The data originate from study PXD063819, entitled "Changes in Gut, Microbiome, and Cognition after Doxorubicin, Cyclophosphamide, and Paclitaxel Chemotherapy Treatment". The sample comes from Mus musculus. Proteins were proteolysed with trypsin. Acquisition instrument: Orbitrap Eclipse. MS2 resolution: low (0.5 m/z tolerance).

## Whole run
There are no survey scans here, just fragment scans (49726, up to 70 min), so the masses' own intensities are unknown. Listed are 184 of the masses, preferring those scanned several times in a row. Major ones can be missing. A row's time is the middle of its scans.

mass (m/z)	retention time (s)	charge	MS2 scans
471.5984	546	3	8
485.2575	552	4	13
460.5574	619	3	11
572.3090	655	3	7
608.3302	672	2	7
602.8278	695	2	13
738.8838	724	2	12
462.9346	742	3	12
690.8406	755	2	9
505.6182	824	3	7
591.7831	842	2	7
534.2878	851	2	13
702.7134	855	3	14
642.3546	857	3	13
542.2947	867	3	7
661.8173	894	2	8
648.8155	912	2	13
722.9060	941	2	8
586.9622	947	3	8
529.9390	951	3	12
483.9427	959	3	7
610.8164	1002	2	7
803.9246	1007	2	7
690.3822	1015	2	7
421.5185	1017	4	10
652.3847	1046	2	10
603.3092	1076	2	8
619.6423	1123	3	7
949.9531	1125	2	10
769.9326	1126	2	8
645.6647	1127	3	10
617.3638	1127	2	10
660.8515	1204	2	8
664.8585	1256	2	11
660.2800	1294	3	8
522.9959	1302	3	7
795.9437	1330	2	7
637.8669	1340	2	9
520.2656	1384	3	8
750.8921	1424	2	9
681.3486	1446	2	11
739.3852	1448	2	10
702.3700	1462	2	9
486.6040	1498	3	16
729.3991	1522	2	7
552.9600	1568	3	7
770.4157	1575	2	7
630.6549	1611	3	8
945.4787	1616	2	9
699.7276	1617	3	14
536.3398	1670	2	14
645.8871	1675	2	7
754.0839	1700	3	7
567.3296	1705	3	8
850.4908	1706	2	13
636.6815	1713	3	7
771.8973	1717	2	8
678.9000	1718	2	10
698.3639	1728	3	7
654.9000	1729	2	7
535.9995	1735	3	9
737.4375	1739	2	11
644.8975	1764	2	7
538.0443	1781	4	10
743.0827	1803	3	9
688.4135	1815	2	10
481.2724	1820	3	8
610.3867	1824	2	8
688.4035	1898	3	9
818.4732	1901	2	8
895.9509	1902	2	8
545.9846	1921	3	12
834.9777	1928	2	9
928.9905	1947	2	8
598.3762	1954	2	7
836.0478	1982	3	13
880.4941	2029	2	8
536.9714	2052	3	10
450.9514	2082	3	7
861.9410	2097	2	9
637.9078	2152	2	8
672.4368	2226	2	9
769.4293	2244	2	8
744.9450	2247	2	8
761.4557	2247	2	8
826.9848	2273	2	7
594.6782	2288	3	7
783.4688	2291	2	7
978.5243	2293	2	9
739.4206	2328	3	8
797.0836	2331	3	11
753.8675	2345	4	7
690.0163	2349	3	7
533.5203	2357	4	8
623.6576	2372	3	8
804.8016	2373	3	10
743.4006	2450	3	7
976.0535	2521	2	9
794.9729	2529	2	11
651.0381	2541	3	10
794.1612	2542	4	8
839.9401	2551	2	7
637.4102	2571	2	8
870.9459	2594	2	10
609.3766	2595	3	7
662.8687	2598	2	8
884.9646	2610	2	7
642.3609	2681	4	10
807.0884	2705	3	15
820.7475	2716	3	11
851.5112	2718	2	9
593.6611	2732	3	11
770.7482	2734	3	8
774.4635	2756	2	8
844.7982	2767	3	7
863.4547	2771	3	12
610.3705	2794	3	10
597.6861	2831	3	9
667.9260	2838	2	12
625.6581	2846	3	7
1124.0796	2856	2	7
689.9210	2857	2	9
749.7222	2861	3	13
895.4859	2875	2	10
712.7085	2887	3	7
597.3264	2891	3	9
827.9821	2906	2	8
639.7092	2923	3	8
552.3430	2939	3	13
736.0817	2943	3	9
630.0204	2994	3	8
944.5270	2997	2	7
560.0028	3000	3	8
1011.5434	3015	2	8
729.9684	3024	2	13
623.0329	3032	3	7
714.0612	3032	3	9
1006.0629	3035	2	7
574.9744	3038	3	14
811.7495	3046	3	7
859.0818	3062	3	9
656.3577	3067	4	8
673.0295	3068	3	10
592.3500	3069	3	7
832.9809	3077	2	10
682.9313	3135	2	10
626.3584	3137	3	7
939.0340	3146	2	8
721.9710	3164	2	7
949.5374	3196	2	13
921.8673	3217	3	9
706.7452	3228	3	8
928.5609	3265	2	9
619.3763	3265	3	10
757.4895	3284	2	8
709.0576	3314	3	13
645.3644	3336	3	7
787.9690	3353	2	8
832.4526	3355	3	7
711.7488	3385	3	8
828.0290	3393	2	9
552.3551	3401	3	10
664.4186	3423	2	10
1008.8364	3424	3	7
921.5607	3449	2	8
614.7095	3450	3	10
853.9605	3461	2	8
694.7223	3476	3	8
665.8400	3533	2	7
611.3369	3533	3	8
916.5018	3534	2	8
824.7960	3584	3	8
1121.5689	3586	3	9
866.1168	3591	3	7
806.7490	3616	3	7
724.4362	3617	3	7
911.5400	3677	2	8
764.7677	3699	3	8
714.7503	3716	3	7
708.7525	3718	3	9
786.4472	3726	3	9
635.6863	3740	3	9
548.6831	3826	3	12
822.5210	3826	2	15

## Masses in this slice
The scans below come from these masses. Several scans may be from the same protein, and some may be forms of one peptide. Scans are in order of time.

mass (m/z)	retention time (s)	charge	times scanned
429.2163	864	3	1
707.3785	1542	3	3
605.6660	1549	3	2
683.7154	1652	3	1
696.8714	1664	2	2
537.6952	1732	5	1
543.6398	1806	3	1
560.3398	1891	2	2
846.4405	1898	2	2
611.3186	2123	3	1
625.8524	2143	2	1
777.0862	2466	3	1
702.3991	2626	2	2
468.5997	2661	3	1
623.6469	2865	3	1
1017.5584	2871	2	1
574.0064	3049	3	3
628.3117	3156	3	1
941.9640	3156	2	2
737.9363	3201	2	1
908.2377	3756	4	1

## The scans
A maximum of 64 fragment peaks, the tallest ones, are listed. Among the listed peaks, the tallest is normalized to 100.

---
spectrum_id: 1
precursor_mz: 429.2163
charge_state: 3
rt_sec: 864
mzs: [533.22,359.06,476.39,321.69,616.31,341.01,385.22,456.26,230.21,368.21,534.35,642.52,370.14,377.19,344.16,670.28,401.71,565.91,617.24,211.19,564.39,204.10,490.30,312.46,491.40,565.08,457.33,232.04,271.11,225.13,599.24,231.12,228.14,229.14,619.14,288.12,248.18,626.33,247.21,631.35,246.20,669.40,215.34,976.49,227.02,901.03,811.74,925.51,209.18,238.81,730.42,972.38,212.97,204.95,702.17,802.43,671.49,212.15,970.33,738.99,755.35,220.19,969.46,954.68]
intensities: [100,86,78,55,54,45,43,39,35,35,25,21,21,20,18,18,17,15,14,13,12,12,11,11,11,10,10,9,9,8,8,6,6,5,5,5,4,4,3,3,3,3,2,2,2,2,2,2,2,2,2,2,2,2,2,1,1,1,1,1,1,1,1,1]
Identified fragments:
- 533.22: b3
- 476.39: b2
- 616.31: y5
- 385.22: y3
- 456.26: y4
- 368.21: y3-NH3 or y6-H2O^2
- 534.35: b3 M+1
- 377.19: y6^2
- 670.28: b4
- 617.24: y5 M+1
- 457.33: y4 M+1
- 271.11: y2-NH3 or y7^3
- 599.24: y5-NH3
- 288.12: y2
Sequence: (tmt)-MDGHC(cam)APLR
Estimated confidence: high

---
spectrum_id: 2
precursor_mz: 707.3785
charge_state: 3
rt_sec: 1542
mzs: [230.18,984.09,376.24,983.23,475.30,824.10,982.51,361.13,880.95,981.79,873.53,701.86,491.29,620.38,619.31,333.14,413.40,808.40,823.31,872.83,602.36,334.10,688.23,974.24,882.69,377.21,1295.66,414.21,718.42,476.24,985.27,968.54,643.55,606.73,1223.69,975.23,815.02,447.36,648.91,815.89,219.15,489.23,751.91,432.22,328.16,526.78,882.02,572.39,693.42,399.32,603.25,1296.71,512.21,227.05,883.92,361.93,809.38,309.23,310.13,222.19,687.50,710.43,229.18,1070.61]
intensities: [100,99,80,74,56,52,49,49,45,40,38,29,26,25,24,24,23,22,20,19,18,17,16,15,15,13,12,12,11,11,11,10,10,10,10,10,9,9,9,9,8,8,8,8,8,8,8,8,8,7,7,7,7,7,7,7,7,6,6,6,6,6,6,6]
Identified fragments:
- 376.24: y1
- 475.30: b2
- 361.13: b1
- 880.95: y13^2
- 701.86: b10^2
- 491.29: y2
- 620.38: b9^2
- 619.31: y3
- 333.14: a1
- 413.40: b5^2
- 808.40: b5-NH3
- 823.31: y12^2
- 872.83: b13^2
- 602.36: y3-NH3
- 377.21: y1 M+1
- 1295.66: y9
- 718.42: y4
- 476.24: b2 M+1
- 968.54: y6
- 572.39: b3
- 603.25: y3-NH3 M+1
- 1296.71: y9 M+1
- 361.93: b1 M+1
- 809.38: b5-NH3 M+1
Sequence: (tmt)-MNPPRPETSYVQDK(tmt)
Estimated confidence: high

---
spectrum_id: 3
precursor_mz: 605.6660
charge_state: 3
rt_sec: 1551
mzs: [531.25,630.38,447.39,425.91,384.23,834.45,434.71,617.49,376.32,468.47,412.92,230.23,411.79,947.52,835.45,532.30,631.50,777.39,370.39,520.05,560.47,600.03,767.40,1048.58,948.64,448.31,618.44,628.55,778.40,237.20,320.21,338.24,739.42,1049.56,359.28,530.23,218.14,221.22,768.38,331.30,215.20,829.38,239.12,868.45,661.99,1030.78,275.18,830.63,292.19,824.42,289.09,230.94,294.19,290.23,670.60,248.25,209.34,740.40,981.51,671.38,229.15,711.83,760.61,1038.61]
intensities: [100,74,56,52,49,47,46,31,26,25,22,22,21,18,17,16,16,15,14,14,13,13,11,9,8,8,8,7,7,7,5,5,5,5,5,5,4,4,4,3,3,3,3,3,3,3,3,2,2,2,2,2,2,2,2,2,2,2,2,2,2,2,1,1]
Identified fragments:
- 531.25: b3
- 630.38: b4
- 447.39: y2
- 425.91: b6-H2O^2
- 384.23: b5^2
- 834.45: y6
- 434.71: b6^2
- 617.49: y4
- 376.32: y1
- 947.52: y7
- 835.45: y6 M+1
- 532.30: b3 M+1
- 631.50: b4 M+1
- 777.39: y5
- 520.05: b8^2
- 560.47: y3
- 767.40: b5
- 1048.58: y8
- 948.64: y7 M+1
- 448.31: y2 M+1
- 618.44: y4 M+1
- 628.55: b10^2
- 778.40: y5 M+1
- 739.42: a5
- 1049.56: y8 M+1
- 768.38: b5 M+1
- 331.30: a1
- 868.45: b6
- 981.51: b7
- 1038.61: b8
Sequence: (tmt)-EGDVHTLGC(cam)GIAK(tmt)
Estimated confidence: high

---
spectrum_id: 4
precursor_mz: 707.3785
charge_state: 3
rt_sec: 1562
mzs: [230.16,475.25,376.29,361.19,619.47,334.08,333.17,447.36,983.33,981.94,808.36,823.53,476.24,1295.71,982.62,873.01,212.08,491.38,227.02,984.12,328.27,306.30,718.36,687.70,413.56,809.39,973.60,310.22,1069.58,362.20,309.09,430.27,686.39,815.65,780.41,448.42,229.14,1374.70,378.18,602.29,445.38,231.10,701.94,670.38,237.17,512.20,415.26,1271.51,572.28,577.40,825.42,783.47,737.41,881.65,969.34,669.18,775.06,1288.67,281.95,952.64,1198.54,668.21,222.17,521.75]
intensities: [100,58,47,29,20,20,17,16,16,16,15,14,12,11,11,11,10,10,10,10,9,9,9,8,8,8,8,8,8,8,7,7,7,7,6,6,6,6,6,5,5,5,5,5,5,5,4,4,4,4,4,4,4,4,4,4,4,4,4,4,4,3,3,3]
The same precursor as scan 2 and at about the same time. The peaks in common include scan 2's b10^2, b13^2, y1, y2, y3, y4, y9 and y12^2.
Identified fragments:
- 475.25: b2
- 376.29: y1
- 361.19: b1
- 619.47: y3
- 333.17: a1
- 447.36: a2
- 808.36: b5-NH3
- 823.53: y12^2
- 476.24: b2 M+1
- 1295.71: y9
- 873.01: b13^2
- 491.38: y2
- 718.36: y4
- 413.56: b5^2
- 809.39: b5-NH3 M+1
- 310.22: y3^2
- 1069.58: y7
- 362.20: b1 M+1
- 815.65: b12^2
- 701.94: b10^2
- 572.28: b3
- 825.42: b5
- 881.65: y5
- 775.06: y11^2
- 1198.54: y8
Sequence: (tmt)-MNPPRPETSYVQDK(tmt)
Estimated confidence: high

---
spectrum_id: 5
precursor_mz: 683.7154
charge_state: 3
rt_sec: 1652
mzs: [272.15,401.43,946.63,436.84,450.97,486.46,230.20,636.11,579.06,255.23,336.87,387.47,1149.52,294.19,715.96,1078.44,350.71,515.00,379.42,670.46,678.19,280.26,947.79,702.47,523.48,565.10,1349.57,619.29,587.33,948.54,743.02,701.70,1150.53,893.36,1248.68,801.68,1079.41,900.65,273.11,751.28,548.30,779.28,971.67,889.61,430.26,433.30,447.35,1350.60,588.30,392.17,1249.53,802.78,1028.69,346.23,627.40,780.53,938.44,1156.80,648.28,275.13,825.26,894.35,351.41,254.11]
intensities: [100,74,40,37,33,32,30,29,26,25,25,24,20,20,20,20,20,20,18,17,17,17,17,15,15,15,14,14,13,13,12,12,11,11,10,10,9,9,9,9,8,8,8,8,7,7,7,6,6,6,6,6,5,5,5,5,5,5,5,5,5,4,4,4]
Identified fragments:
- 272.15: y2
- 401.43: b3^2 or y3
- 450.97: b4^2
- 486.46: b5^2
- 636.11: b8^2
- 579.06: b7^2
- 255.23: y2-NH3
- 1149.52: y10
- 294.19: b1^2
- 715.96: b9^2
- 1078.44: y9
- 350.71: b2^2
- 515.00: b6^2
- 1349.57: y12
- 619.29: y5
- 587.33: b1
- 1150.53: y10 M+1
- 893.36: y7
- 1248.68: y11
- 801.68: b3
- 1079.41: y9 M+1
- 900.65: b4
- 751.28: b10^2
- 548.30: y4
- 779.28: y6
- 971.67: b5
- 889.61: b12^2
- 447.35: y7^2
- 1350.60: y12 M+1
- 588.30: b1 M+1
- 1249.53: y11 M+1
- 802.78: b3 M+1
- 1028.69: b6
- 1156.80: b7
- 825.26: b11^2
- 894.35: y7 M+1
- 254.11: y2-H2O
Sequence: (tmt)-K(tmt)ITVAGQNC(cam)AFEPR
Estimated confidence: high

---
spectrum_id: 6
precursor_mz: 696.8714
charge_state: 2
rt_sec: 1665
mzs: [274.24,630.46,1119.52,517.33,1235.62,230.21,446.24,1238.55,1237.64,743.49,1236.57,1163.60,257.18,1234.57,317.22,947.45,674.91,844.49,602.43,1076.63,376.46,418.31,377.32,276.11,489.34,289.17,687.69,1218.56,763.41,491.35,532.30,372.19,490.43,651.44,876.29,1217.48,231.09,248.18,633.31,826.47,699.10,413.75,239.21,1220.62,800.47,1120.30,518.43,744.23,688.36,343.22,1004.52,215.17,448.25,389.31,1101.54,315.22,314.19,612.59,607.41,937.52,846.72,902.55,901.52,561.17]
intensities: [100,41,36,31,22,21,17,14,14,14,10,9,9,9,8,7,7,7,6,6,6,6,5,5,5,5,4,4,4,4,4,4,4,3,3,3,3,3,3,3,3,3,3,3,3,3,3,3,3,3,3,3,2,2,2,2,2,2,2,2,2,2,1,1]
Identified fragments:
- 274.24: y2
- 630.46: b4
- 1119.52: b8
- 517.33: b3
- 446.24: b2
- 743.49: b5
- 257.18: y2-NH3
- 317.22: b1
- 947.45: y8
- 844.49: b6
- 602.43: a4
- 1076.63: y9
- 418.31: a2
- 489.34: a3
- 289.17: a1
- 1218.56: b9
- 763.41: y6
- 532.30: y4-NH3
- 372.19: y3-NH3
- 633.31: y5-NH3
- 826.47: b6-H2O
- 518.43: b3 M+1
- 1004.52: b7
- 389.31: y3
- 1101.54: b8-H2O
Sequence: (tmt)-SEAILTC(cam)DVR
Estimated confidence: high

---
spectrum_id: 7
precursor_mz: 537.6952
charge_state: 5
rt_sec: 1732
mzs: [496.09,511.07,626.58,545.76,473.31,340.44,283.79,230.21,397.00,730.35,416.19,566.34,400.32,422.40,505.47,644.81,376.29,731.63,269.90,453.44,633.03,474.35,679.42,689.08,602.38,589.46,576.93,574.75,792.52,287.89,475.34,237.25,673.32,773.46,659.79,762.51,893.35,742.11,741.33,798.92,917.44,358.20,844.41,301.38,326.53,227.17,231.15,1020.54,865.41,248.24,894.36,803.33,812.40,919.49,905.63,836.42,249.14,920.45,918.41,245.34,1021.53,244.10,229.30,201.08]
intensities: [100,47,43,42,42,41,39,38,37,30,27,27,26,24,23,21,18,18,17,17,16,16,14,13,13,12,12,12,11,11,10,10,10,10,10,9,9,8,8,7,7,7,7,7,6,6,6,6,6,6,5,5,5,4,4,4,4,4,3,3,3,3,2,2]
Identified fragments:
- 496.09: y4^2
- 511.07: b7^2
- 545.76: y5^2
- 473.31: y2
- 340.44: b4^2
- 283.79: b3^2
- 397.00: b5^2
- 566.34: b3
- 376.29: y1
- 453.44: b6^2
- 474.35: y2 M+1
- 679.42: b4
- 602.38: y6^2
- 792.52: b5
- 237.25: y2^2
- 741.33: b11^2
- 358.20: b1
- 1020.54: b7
- 905.63: b6
- 1021.53: b7 M+1
Sequence: (tmt)-QAHILLDC(cam)GEDNVC(cam)K(tmt)PK(tmt)
Estimated confidence: high

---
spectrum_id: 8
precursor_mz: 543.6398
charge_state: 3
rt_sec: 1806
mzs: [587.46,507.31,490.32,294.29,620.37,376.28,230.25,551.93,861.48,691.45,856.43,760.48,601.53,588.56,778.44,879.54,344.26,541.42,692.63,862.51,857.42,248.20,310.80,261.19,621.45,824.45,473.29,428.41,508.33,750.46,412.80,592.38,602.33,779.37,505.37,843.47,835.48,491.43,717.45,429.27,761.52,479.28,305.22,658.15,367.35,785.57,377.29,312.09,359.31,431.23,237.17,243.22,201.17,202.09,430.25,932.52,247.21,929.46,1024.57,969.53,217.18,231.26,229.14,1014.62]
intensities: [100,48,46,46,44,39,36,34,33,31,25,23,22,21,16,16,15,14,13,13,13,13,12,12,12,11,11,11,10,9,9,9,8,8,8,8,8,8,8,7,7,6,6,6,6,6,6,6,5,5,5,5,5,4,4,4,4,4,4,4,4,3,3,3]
Identified fragments:
- 587.46: y3
- 507.31: b2
- 490.32: y2
- 294.29: y3^2
- 620.37: b3
- 376.28: y1
- 861.48: b6-H2O
- 691.45: b4
- 760.48: b5-H2O
- 588.56: y3 M+1
- 778.44: b5
- 879.54: b6
- 344.26: b1
- 692.63: b4 M+1
- 862.51: b6-H2O M+1
- 310.80: b3^2
- 621.45: b3 M+1
- 473.29: y2-NH3
- 508.33: b2 M+1
- 750.46: y4
- 592.38: a3
- 779.37: b5 M+1
- 505.37: y7^2
- 491.43: y2 M+1
- 761.52: b5-H2O M+1
- 479.28: a2
- 377.29: y1 M+1
- 359.31: y1-NH3
- 431.23: b6-H2O^2
- 1024.57: b7-H2O
Sequence: (tmt)-NYLASTYPNK(tmt)
Estimated confidence: high

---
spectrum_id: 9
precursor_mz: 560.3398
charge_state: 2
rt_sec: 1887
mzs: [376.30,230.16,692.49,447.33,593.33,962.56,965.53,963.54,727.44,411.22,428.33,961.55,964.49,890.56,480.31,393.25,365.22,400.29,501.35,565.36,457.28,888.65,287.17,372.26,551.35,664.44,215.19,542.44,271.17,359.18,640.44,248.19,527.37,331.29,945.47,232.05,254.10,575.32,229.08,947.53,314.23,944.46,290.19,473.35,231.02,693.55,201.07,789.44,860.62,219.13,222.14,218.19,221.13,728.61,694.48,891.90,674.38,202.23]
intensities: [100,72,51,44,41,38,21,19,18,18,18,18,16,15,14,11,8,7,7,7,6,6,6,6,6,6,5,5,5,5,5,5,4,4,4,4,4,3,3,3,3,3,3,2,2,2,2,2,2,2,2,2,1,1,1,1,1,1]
Identified fragments:
- 692.49: b4
- 593.33: b3
- 727.44: y7
- 411.22: y4-NH3
- 428.33: y4
- 480.31: b2
- 393.25: b1
- 365.22: a1
- 565.36: a3
- 888.65: b6
- 551.35: p-H2O^2
- 664.44: a4
- 215.19: y2-NH3
- 640.44: y6
- 527.37: y5
- 331.29: y3
- 945.47: b7
- 232.05: y2
- 575.32: b3-H2O
- 314.23: y3-NH3
- 693.55: b4 M+1
- 728.61: y7 M+1
Sequence: (tmt)-YSLVPVGR
Estimated confidence: high

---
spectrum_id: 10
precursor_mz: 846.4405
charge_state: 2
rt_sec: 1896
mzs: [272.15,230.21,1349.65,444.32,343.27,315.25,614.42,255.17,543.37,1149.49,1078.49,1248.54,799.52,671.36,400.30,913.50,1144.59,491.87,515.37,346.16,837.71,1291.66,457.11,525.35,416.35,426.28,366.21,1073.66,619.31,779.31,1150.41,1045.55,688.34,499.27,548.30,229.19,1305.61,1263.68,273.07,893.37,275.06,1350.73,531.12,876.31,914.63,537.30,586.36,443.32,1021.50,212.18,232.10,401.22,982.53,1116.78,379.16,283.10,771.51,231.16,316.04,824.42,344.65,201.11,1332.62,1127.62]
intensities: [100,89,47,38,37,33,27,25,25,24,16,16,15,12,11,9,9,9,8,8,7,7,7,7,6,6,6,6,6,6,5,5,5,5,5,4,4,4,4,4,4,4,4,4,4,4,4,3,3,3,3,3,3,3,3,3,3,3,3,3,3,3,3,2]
Relative to scan 5, this peptide measures about 357.26 Da lighter. Recurring here: that scan's y4, y5, y6, y7, y9, y10, y11 and y12. Moved by the same mass: that scan's b3 to 444.32 (b2 here), b4 to 543.37 (b3 here), b5 to 614.42 (b4 here), b6 to 671.36 (b5 here), b7 to 799.52 (b6 here).
Identified fragments:
- 272.15: y2
- 1349.65: y12
- 444.32: b2
- 343.27: b1
- 315.25: a1
- 614.42: b4
- 255.17: y2-NH3
- 543.37: b3
- 1149.49: y10
- 1078.49: y9
- 1248.54: y11
- 799.52: b6
- 671.36: b5
- 913.50: b7
- 1144.59: b9
- 515.37: a3
- 1291.66: b10
- 525.35: b3-H2O
- 416.35: a2
- 426.28: b2-H2O
- 1073.66: b8
- 619.31: y5
- 779.31: y6
- 1150.41: y10 M+1
- 1045.55: a8
- 548.30: y4
- 1263.68: a10
- 893.37: y7
- 1350.73: y12 M+1
- 876.31: y7-NH3
- 914.63: b7 M+1
- 586.36: a4
- 1021.50: y8
- 401.22: y3
- 771.51: a6
- 1332.62: y12-NH3
- 1127.62: b9-NH3
Sequence: (tmt)-ITVAGQNC(cam)AFEPR
Estimated confidence: high

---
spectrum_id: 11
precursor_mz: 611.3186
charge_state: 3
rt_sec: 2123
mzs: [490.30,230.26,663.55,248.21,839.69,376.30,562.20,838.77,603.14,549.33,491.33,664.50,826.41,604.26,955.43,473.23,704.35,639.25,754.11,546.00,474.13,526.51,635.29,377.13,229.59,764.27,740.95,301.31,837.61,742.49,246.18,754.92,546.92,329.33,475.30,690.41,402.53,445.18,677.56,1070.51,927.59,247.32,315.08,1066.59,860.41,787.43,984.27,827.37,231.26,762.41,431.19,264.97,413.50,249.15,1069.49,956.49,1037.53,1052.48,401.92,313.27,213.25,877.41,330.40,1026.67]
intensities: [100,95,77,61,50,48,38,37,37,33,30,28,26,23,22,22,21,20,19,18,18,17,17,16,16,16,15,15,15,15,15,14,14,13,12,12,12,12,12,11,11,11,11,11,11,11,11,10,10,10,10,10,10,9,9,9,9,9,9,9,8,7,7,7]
Identified fragments:
- 490.30: y2
- 376.30: y1
- 549.33: b3
- 491.33: y2 M+1
- 826.41: b5
- 955.43: b6
- 473.23: y2-NH3
- 377.13: y1 M+1
- 301.31: b1
- 860.41: y5-NH3
- 827.37: b5 M+1
- 1069.49: b7
- 956.49: b6 M+1
- 877.41: y5
Sequence: (tmt)-ATFNYENC(cam)LNK(tmt)
Estimated confidence: high

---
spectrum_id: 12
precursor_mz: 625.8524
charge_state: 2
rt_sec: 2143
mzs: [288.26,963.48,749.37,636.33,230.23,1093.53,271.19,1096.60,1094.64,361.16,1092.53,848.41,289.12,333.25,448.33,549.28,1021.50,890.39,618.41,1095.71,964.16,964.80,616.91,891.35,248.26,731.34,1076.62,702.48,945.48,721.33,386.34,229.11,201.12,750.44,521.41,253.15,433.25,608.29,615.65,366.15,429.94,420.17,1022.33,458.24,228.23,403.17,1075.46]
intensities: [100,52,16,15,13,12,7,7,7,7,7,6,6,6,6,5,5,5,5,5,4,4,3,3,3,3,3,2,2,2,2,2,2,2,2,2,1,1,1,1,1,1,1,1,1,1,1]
Identified fragments:
- 288.26: y2
- 963.48: b7
- 749.37: b5
- 636.33: b4
- 271.19: y2-NH3
- 361.16: b1
- 848.41: b6
- 333.25: a1
- 448.33: b2
- 549.28: b3
- 890.39: y8
- 618.41: b4-H2O
- 616.91: p-H2O^2
- 891.35: y8 M+1
- 731.34: b5-H2O
- 1076.62: b8
- 702.48: y6
- 945.48: b7-H2O
- 750.44: b5 M+1
- 403.17: y3
Sequence: (tmt)-MSTSIVDLR
Estimated confidence: high

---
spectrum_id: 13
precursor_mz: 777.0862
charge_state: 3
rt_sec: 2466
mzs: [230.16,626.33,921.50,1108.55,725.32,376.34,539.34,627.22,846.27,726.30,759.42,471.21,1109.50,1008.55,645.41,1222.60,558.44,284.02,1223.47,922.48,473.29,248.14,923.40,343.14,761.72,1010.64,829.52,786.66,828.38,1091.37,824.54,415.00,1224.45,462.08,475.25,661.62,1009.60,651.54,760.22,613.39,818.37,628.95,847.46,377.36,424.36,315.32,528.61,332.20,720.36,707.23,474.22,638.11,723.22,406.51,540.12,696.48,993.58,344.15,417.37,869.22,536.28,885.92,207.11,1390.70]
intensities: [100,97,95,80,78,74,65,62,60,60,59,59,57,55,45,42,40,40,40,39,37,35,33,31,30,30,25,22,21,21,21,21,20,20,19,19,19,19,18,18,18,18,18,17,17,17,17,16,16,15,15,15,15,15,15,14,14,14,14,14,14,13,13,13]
Identified fragments:
- 626.33: y3
- 921.50: y6
- 1108.55: b8
- 725.32: y4
- 376.34: y1
- 539.34: y2
- 759.42: b5
- 471.21: b2
- 1109.50: b8 M+1
- 1008.55: y7
- 645.41: b4
- 1222.60: b9
- 558.44: b3
- 1223.47: b9 M+1
- 922.48: y6 M+1
- 343.14: b1
- 828.38: b6-H2O
- 824.54: y5
- 661.62: b10^2
- 1009.60: y7 M+1
- 760.22: b5 M+1
- 377.36: y1 M+1
- 315.32: a1
- 993.58: b7
- 1390.70: b11-H2O
Sequence: (tmt)-IQSSNSFDNVSPVVSYK(tmt)
Estimated confidence: high

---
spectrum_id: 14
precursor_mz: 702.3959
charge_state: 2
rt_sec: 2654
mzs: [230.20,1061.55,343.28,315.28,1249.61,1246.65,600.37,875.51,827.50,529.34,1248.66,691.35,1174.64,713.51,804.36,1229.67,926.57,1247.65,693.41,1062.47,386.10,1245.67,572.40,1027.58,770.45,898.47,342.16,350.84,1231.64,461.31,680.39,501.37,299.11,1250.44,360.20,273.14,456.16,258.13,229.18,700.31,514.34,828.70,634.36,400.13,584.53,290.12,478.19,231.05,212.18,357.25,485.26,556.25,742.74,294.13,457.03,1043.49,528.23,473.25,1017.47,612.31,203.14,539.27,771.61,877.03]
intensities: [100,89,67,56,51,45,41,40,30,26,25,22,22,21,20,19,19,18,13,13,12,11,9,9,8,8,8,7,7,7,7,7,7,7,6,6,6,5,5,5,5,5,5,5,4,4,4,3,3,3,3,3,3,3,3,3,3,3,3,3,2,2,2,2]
Identified fragments:
- 1061.55: y10
- 343.28: b1
- 315.28: a1
- 600.37: b3
- 875.51: y9
- 827.50: b6
- 529.34: b2
- 691.35: y7
- 713.51: b4
- 804.36: y8
- 1229.67: b10
- 926.57: b7
- 693.41: p-H2O^2
- 1062.47: y10 M+1
- 572.40: a3
- 1027.58: b8
- 770.45: b5
- 501.37: a2
- 360.20: y3-NH3
- 273.14: y2-NH3
- 634.36: y6
- 290.12: y2
- 478.19: y4
- 1043.49: y10-H2O
- 771.61: b5 M+1
Sequence: (tmt)-IWALGGVTSDR
Estimated confidence: high

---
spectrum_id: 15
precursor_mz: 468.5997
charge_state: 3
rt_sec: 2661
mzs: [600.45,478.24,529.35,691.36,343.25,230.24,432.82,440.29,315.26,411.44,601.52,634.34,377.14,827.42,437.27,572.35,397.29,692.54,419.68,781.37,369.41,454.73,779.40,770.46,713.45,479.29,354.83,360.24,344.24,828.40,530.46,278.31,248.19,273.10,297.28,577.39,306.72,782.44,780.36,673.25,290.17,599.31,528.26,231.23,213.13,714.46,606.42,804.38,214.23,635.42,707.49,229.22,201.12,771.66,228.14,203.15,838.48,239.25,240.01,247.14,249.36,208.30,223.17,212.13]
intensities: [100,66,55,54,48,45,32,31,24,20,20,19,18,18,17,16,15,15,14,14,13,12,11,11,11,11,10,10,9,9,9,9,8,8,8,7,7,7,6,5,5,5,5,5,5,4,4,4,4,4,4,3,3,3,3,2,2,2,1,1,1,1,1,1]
Same neutral mass as scan 14, at another charge and at about the same time. Shared peaks include scan 14's b4, b5, b6, y2, y4, y6, y7 and y8.
Identified fragments:
- 600.45: b3
- 478.24: y4
- 529.35: b2
- 691.36: y7
- 343.25: b1
- 315.26: a1
- 601.52: b3 M+1
- 634.34: y6
- 377.14: y3
- 827.42: b6
- 572.35: a3
- 692.54: y7 M+1
- 770.46: b5
- 713.45: b4
- 479.29: y4 M+1
- 828.40: b6 M+1
- 530.46: b2 M+1
- 273.10: y2-NH3
- 577.39: y5
- 290.17: y2
- 714.46: b4 M+1
- 606.42: b10-H2O^2
- 804.38: y8
- 635.42: y6 M+1
- 771.66: b5 M+1
Sequence: (tmt)-IWALGGVTSDR
Estimated confidence: high

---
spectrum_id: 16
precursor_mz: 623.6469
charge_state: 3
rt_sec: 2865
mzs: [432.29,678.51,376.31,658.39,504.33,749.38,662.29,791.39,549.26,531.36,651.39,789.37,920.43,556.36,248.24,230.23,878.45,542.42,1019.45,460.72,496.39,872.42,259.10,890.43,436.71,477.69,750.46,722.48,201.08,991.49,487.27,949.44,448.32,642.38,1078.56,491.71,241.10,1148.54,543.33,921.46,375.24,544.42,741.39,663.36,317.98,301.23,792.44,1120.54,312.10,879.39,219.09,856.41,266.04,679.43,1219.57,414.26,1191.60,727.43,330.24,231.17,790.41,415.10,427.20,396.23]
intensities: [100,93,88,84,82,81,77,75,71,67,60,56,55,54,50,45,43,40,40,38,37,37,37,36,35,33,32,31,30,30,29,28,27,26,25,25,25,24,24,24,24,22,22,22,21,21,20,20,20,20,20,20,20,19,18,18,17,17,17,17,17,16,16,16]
Identified fragments:
- 432.29: y4
- 678.51: y6
- 749.38: y7
- 662.29: b4
- 791.39: b5
- 549.26: b3
- 531.36: y5
- 920.43: b6
- 878.45: y8
- 496.39: b7^2
- 750.46: y7 M+1
- 991.49: b7
- 487.27: b7-H2O^2
- 949.44: y9
- 448.32: b2
- 1078.56: y10
- 921.46: b6 M+1
- 375.24: y3 or y7^2
- 663.36: b4 M+1
- 301.23: b1
- 792.44: b5 M+1
- 1120.54: b8
- 879.39: y8 M+1
- 679.43: y6 M+1
- 414.26: y4-H2O
- 1191.60: b9
- 396.23: b5^2
Sequence: (tmt)-AM(ox)TLEEAEAFVGAER
Estimated confidence: high

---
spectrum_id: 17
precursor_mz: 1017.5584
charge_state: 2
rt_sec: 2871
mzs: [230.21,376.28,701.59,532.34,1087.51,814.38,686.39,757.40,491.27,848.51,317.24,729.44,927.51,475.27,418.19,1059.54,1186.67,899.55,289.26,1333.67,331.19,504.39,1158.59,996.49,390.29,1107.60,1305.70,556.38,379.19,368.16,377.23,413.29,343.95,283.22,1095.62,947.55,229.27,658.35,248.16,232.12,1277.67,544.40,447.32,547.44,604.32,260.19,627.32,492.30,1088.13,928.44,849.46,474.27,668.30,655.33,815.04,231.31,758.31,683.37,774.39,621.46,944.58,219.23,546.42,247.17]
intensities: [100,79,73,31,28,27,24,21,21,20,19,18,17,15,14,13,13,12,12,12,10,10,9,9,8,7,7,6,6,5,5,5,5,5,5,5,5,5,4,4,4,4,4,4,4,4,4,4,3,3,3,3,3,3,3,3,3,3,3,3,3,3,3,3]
Identified fragments:
- 376.28: y1
- 701.59: y4
- 532.34: b4
- 1087.51: b10
- 814.38: b8
- 686.39: b6
- 757.40: b7
- 491.27: y2
- 848.51: y5
- 317.24: b1
- 729.44: a7
- 927.51: b9
- 475.27: b3
- 418.19: b2
- 1059.54: a10
- 1186.67: b11
- 899.55: a9
- 289.26: a1
- 1333.67: b12
- 504.39: a4
- 1158.59: a11
- 390.29: a2
- 1107.60: y7
- 1305.70: a12
- 377.23: y1 M+1
- 947.55: y6
- 658.35: a6
- 1277.67: y9
- 447.32: a3
- 604.32: y3
- 492.30: y2 M+1
- 928.44: b9 M+1
- 849.46: y5 M+1
- 474.27: y2-NH3
- 668.30: b6-H2O
- 758.31: b7 M+1
- 683.37: y4-H2O
Sequence: (tmt)-STGGPGAGLC(cam)VFPLDK(tmt)
Estimated confidence: high

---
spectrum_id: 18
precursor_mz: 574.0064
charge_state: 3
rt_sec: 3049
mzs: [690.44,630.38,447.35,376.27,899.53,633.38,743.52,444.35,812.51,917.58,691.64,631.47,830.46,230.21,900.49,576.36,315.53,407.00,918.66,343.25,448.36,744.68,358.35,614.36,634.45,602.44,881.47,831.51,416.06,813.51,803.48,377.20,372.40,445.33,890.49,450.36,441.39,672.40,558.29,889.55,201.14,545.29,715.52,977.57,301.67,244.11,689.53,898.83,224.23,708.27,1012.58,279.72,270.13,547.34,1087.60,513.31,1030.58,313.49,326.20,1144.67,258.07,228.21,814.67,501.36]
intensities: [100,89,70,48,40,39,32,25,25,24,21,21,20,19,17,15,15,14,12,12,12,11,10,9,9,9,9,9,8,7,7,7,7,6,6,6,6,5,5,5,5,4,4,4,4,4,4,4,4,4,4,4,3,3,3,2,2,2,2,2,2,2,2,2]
Identified fragments:
- 690.44: y5
- 630.38: b3
- 447.35: y2
- 376.27: y1
- 899.53: b6-H2O
- 633.38: y4
- 743.52: b4
- 444.35: b2
- 812.51: b5-H2O
- 917.58: b6
- 631.47: b3 M+1
- 830.46: b5
- 900.49: b6-H2O M+1
- 576.36: y3
- 918.66: b6 M+1
- 343.25: b1
- 448.36: y2 M+1
- 744.68: b4 M+1
- 358.35: y1-H2O
- 634.45: y4 M+1
- 602.44: a3
- 831.51: b5 M+1
- 813.51: b5-H2O M+1
- 803.48: y6
- 377.20: y1 M+1
- 445.33: b2 M+1
- 890.49: y7
- 450.36: b6-H2O^2
- 672.40: y5-H2O
- 558.29: y3-H2O
- 715.52: a4
- 977.57: y8
- 689.53: y11^2
- 224.23: y2^2
- 1012.58: b7-H2O
- 1087.60: b8
- 1030.58: b7
- 1144.67: b9
Sequence: (tmt)-ITWISSLGGEAK(tmt)
Estimated confidence: high

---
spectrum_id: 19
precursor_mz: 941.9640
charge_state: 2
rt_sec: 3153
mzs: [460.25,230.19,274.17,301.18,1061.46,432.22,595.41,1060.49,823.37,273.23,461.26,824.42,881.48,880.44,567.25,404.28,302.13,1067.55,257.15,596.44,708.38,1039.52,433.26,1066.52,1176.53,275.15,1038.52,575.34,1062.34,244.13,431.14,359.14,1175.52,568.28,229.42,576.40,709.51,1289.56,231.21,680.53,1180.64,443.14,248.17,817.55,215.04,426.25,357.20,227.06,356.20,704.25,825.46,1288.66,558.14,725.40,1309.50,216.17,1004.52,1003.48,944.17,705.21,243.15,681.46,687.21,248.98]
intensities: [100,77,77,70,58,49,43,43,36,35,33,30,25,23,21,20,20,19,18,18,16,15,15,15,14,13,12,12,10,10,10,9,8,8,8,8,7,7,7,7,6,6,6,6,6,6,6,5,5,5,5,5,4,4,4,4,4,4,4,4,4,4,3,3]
Identified fragments:
- 460.25: y4
- 274.17: y2
- 301.18: b1
- 432.22: b2
- 595.41: b3
- 1060.49: y9
- 823.37: b5
- 273.23: a1
- 461.26: y4 M+1
- 880.44: b6
- 567.25: a3
- 404.28: a2
- 257.15: y2-NH3
- 596.44: b3 M+1
- 708.38: b4
- 433.26: b2 M+1
- 1066.52: b7
- 1038.52: a7
- 575.34: y5
- 1175.52: y10
- 709.51: b4 M+1
- 680.53: a4
- 443.14: y4-NH3
- 704.25: y6
- 1288.66: y11
- 1003.48: y8
- 687.21: y6-NH3
Sequence: (tmt)-AMYIDGWIEDGEVR
Estimated confidence: high

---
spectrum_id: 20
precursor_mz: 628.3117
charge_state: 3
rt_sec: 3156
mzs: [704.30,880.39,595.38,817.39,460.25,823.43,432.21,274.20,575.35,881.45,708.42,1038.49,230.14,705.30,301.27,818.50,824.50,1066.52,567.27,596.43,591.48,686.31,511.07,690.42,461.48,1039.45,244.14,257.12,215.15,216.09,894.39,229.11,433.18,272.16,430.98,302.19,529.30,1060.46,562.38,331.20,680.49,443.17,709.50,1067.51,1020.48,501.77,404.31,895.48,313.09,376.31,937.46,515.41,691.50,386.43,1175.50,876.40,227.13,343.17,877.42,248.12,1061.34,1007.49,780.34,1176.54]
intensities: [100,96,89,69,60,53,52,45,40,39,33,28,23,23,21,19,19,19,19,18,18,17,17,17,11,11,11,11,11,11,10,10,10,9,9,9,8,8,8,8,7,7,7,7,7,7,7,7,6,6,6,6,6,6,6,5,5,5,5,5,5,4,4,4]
Same neutral mass as scan 19, in a different charge state and at about the same time. Recurring here: scan 19's b6, b7, y2, y4, y5, y6, y9 and y10.
Identified fragments:
- 704.30: y6
- 880.39: b6
- 595.38: b3
- 817.39: y7
- 460.25: y4
- 823.43: b5
- 432.21: b2
- 274.20: y2
- 575.35: y5
- 881.45: b6 M+1
- 708.42: b4
- 705.30: y6 M+1
- 301.27: b1
- 818.50: y7 M+1
- 824.50: b5 M+1
- 1066.52: b7
- 567.27: a3
- 596.43: b3 M+1
- 686.31: y6-H2O
- 690.42: b4-H2O
- 257.12: y2-NH3
- 433.18: b2 M+1
- 1060.46: y9
- 680.49: a4
- 443.17: y4-NH3
- 709.50: b4 M+1
- 1067.51: b7 M+1
- 404.31: a2
- 691.50: b4-H2O M+1
- 1175.50: y10
- 1061.34: y9 M+1
- 1176.54: y10 M+1
Sequence: (tmt)-AMYIDGWIEDGEVR
Estimated confidence: high

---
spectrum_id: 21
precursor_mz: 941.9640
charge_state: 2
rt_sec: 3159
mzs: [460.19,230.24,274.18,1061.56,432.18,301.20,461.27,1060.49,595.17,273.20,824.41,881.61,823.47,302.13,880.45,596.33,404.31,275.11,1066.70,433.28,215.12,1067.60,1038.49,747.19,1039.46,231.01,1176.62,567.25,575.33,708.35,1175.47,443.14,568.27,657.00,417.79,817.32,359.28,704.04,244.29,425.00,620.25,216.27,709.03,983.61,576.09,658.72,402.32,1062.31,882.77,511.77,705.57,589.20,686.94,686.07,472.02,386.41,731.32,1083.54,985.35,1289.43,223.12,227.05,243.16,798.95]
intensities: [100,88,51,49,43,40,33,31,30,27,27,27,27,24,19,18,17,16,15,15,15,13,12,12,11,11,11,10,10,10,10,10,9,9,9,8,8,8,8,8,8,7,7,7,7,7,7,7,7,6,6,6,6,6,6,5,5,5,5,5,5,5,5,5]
Same precursor as scan 19 and at about the same time. Recurring here: that scan's b5, b6, b7, y2, y4, y5, y9 and y10.
Identified fragments:
- 460.19: y4
- 274.18: y2
- 432.18: b2
- 301.20: b1
- 461.27: y4 M+1
- 1060.49: y9
- 595.17: b3
- 273.20: a1
- 823.47: b5
- 880.45: b6
- 404.31: a2
- 1066.70: b7
- 433.28: b2 M+1
- 1067.60: b7 M+1
- 1038.49: a7
- 567.25: a3
- 575.33: y5
- 708.35: b4
- 1175.47: y10
- 443.14: y4-NH3
- 817.32: y7
- 985.35: y8-H2O
Sequence: (tmt)-AMYIDGWIEDGEVR
Estimated confidence: high

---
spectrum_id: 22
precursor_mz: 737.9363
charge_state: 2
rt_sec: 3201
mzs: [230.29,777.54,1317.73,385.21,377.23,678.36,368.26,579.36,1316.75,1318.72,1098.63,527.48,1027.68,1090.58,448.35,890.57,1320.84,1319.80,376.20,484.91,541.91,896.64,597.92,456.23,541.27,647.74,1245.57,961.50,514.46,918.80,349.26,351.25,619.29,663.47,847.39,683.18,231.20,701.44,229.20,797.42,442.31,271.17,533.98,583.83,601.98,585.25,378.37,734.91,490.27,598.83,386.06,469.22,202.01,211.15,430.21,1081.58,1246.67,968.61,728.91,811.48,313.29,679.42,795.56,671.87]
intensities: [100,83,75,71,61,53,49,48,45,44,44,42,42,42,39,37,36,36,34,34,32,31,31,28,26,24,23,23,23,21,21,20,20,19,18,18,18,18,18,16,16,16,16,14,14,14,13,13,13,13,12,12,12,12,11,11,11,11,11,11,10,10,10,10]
Identified fragments:
- 777.54: b5
- 385.21: y3
- 377.23: b1
- 678.36: b4
- 368.26: y3-NH3
- 579.36: b3
- 1098.63: y10
- 1027.68: y9
- 1090.58: b8
- 448.35: b2
- 890.57: b6
- 896.64: y8
- 961.50: b7
- 514.46: y4 or y9^2
- 349.26: a1
- 797.42: y7
- 271.17: y2-NH3
- 585.25: y5
- 378.37: b1 M+1
- 386.06: y3 M+1
- 430.21: b2-H2O
- 728.91: p-H2O^2
- 679.42: b4 M+1
Sequence: (tmt)-FAMVVIAEPLR
Estimated confidence: high

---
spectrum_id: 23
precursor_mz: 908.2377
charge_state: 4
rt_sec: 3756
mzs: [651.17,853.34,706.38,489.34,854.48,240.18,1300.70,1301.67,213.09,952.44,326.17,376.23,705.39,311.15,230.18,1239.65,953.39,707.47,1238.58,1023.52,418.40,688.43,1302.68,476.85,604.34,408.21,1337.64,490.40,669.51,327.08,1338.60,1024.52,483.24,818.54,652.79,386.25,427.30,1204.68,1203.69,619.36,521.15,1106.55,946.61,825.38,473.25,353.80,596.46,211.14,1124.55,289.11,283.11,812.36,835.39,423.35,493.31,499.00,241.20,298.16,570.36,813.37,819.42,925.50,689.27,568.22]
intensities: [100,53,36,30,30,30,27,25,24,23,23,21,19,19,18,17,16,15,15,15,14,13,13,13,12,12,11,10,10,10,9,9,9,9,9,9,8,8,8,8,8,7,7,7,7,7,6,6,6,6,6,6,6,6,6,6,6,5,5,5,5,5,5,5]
Identified fragments:
- 651.17: y9^2
- 853.34: b7
- 706.38: b6
- 489.34: y2
- 854.48: b7 M+1
- 1300.70: y9
- 1301.67: y9 M+1
- 952.44: b8
- 376.23: y1
- 705.39: y4
- 953.39: b8 M+1
- 707.47: b6 M+1
- 1238.58: b11
- 1023.52: b9
- 688.43: y4-NH3 or b6-H2O
- 476.85: b8^2
- 604.34: y3
- 1337.64: b12
- 490.40: y2 M+1
- 669.51: b12^2
- 1338.60: b12 M+1
- 1024.52: b9 M+1
- 818.54: y5
- 427.30: b7^2
- 1203.69: y8
- 619.36: b5
- 946.61: y6
- 825.38: a7
- 1124.55: b10
- 835.39: b7-H2O
- 819.42: y5 M+1
Sequence: (tmt)-TSSGGSFVATNVPAAAPIPDLFPPC(cam)QITDLK(tmt)
Estimated confidence: high

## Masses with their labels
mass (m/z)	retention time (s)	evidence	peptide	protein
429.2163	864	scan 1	(tmt)-MDGHC(cam)APLR	Plxnb2
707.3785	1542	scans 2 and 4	(tmt)-MNPPRPETSYVQDK(tmt)	Clca1
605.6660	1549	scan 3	(tmt)-EGDVHTLGC(cam)GIAK(tmt)	Itgav
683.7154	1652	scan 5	(tmt)-K(tmt)ITVAGQNC(cam)AFEPR	Plxnb2
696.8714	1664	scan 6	(tmt)-SEAILTC(cam)DVR	Nectin2
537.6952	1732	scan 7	(tmt)-QAHILLDC(cam)GEDNVC(cam)K(tmt)PK(tmt)	Itgav
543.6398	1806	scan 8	(tmt)-NYLASTYPNK(tmt)	Slc6a20a (or a close relative)
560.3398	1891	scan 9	(tmt)-YSLVPVGR	Nectin2
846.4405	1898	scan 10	(tmt)-ITVAGQNC(cam)AFEPR	Plxnb2
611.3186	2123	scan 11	(tmt)-ATFNYENC(cam)LNK(tmt)	Slc6a20a (or a close relative)
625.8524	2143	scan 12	(tmt)-MSTSIVDLR	Clca1
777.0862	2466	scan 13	(tmt)-IQSSNSFDNVSPVVSYK(tmt)	Itgav
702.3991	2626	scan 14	(tmt)-IWALGGVTSDR	Clca1
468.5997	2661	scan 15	(tmt)-IWALGGVTSDR	Clca1
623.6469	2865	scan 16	(tmt)-AM(ox)TLEEAEAFVGAER	Plxnb2
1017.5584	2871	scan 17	(tmt)-STGGPGAGLC(cam)VFPLDK(tmt)	Plxnb2
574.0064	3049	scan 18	(tmt)-ITWISSLGGEAK(tmt)	Nectin2
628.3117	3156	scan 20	(tmt)-AMYIDGWIEDGEVR	Clca1
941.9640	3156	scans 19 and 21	(tmt)-AMYIDGWIEDGEVR	Clca1
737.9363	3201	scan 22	(tmt)-FAMVVIAEPLR	Plxnb2
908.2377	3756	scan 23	(tmt)-TSSGGSFVATNVPAAAPIPDLFPPC(cam)QITDLK(tmt)	Clca1

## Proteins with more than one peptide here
- Scans 1, 5, 10, 16, 17 and 22: 6 peptides of Plexin-B2 (Plxnb2, B2RXS4). These scans cover residues 304-319, 840-853, 1017-1027, 1079-1087 and 1126-1140 of its 1842 residues.
- Scans 2, 4, 12, 14, 15, 19, 20, 21 and 23: 5 peptides of Calcium-activated chloride channel regulator 1 (Clca1, Q9D7Z6). These scans cover residues 676-686, 696-723, 730-760 and 792-800 of its 913 residues.
- Scans 3, 7 and 13: 3 peptides of Integrin alpha-V (Itgav, P43406). These scans cover residues 619-635, 747-763 and 892-904 of its 1044 residues.
- Scans 6, 9 and 18: 3 peptides of Nectin-2 (Nectin2, P32507). These scans cover residues 185-196, 214-221 and 268-277 of its 530 residues.
- Scans 8 and 11: 2 peptides of Sodium- and chloride-dependent transporter XTRP3A (Slc6a20a, Q8VDB9). These scans cover residues 302-312 and 338-347 of its 592 residues. Each could also come from a close relative.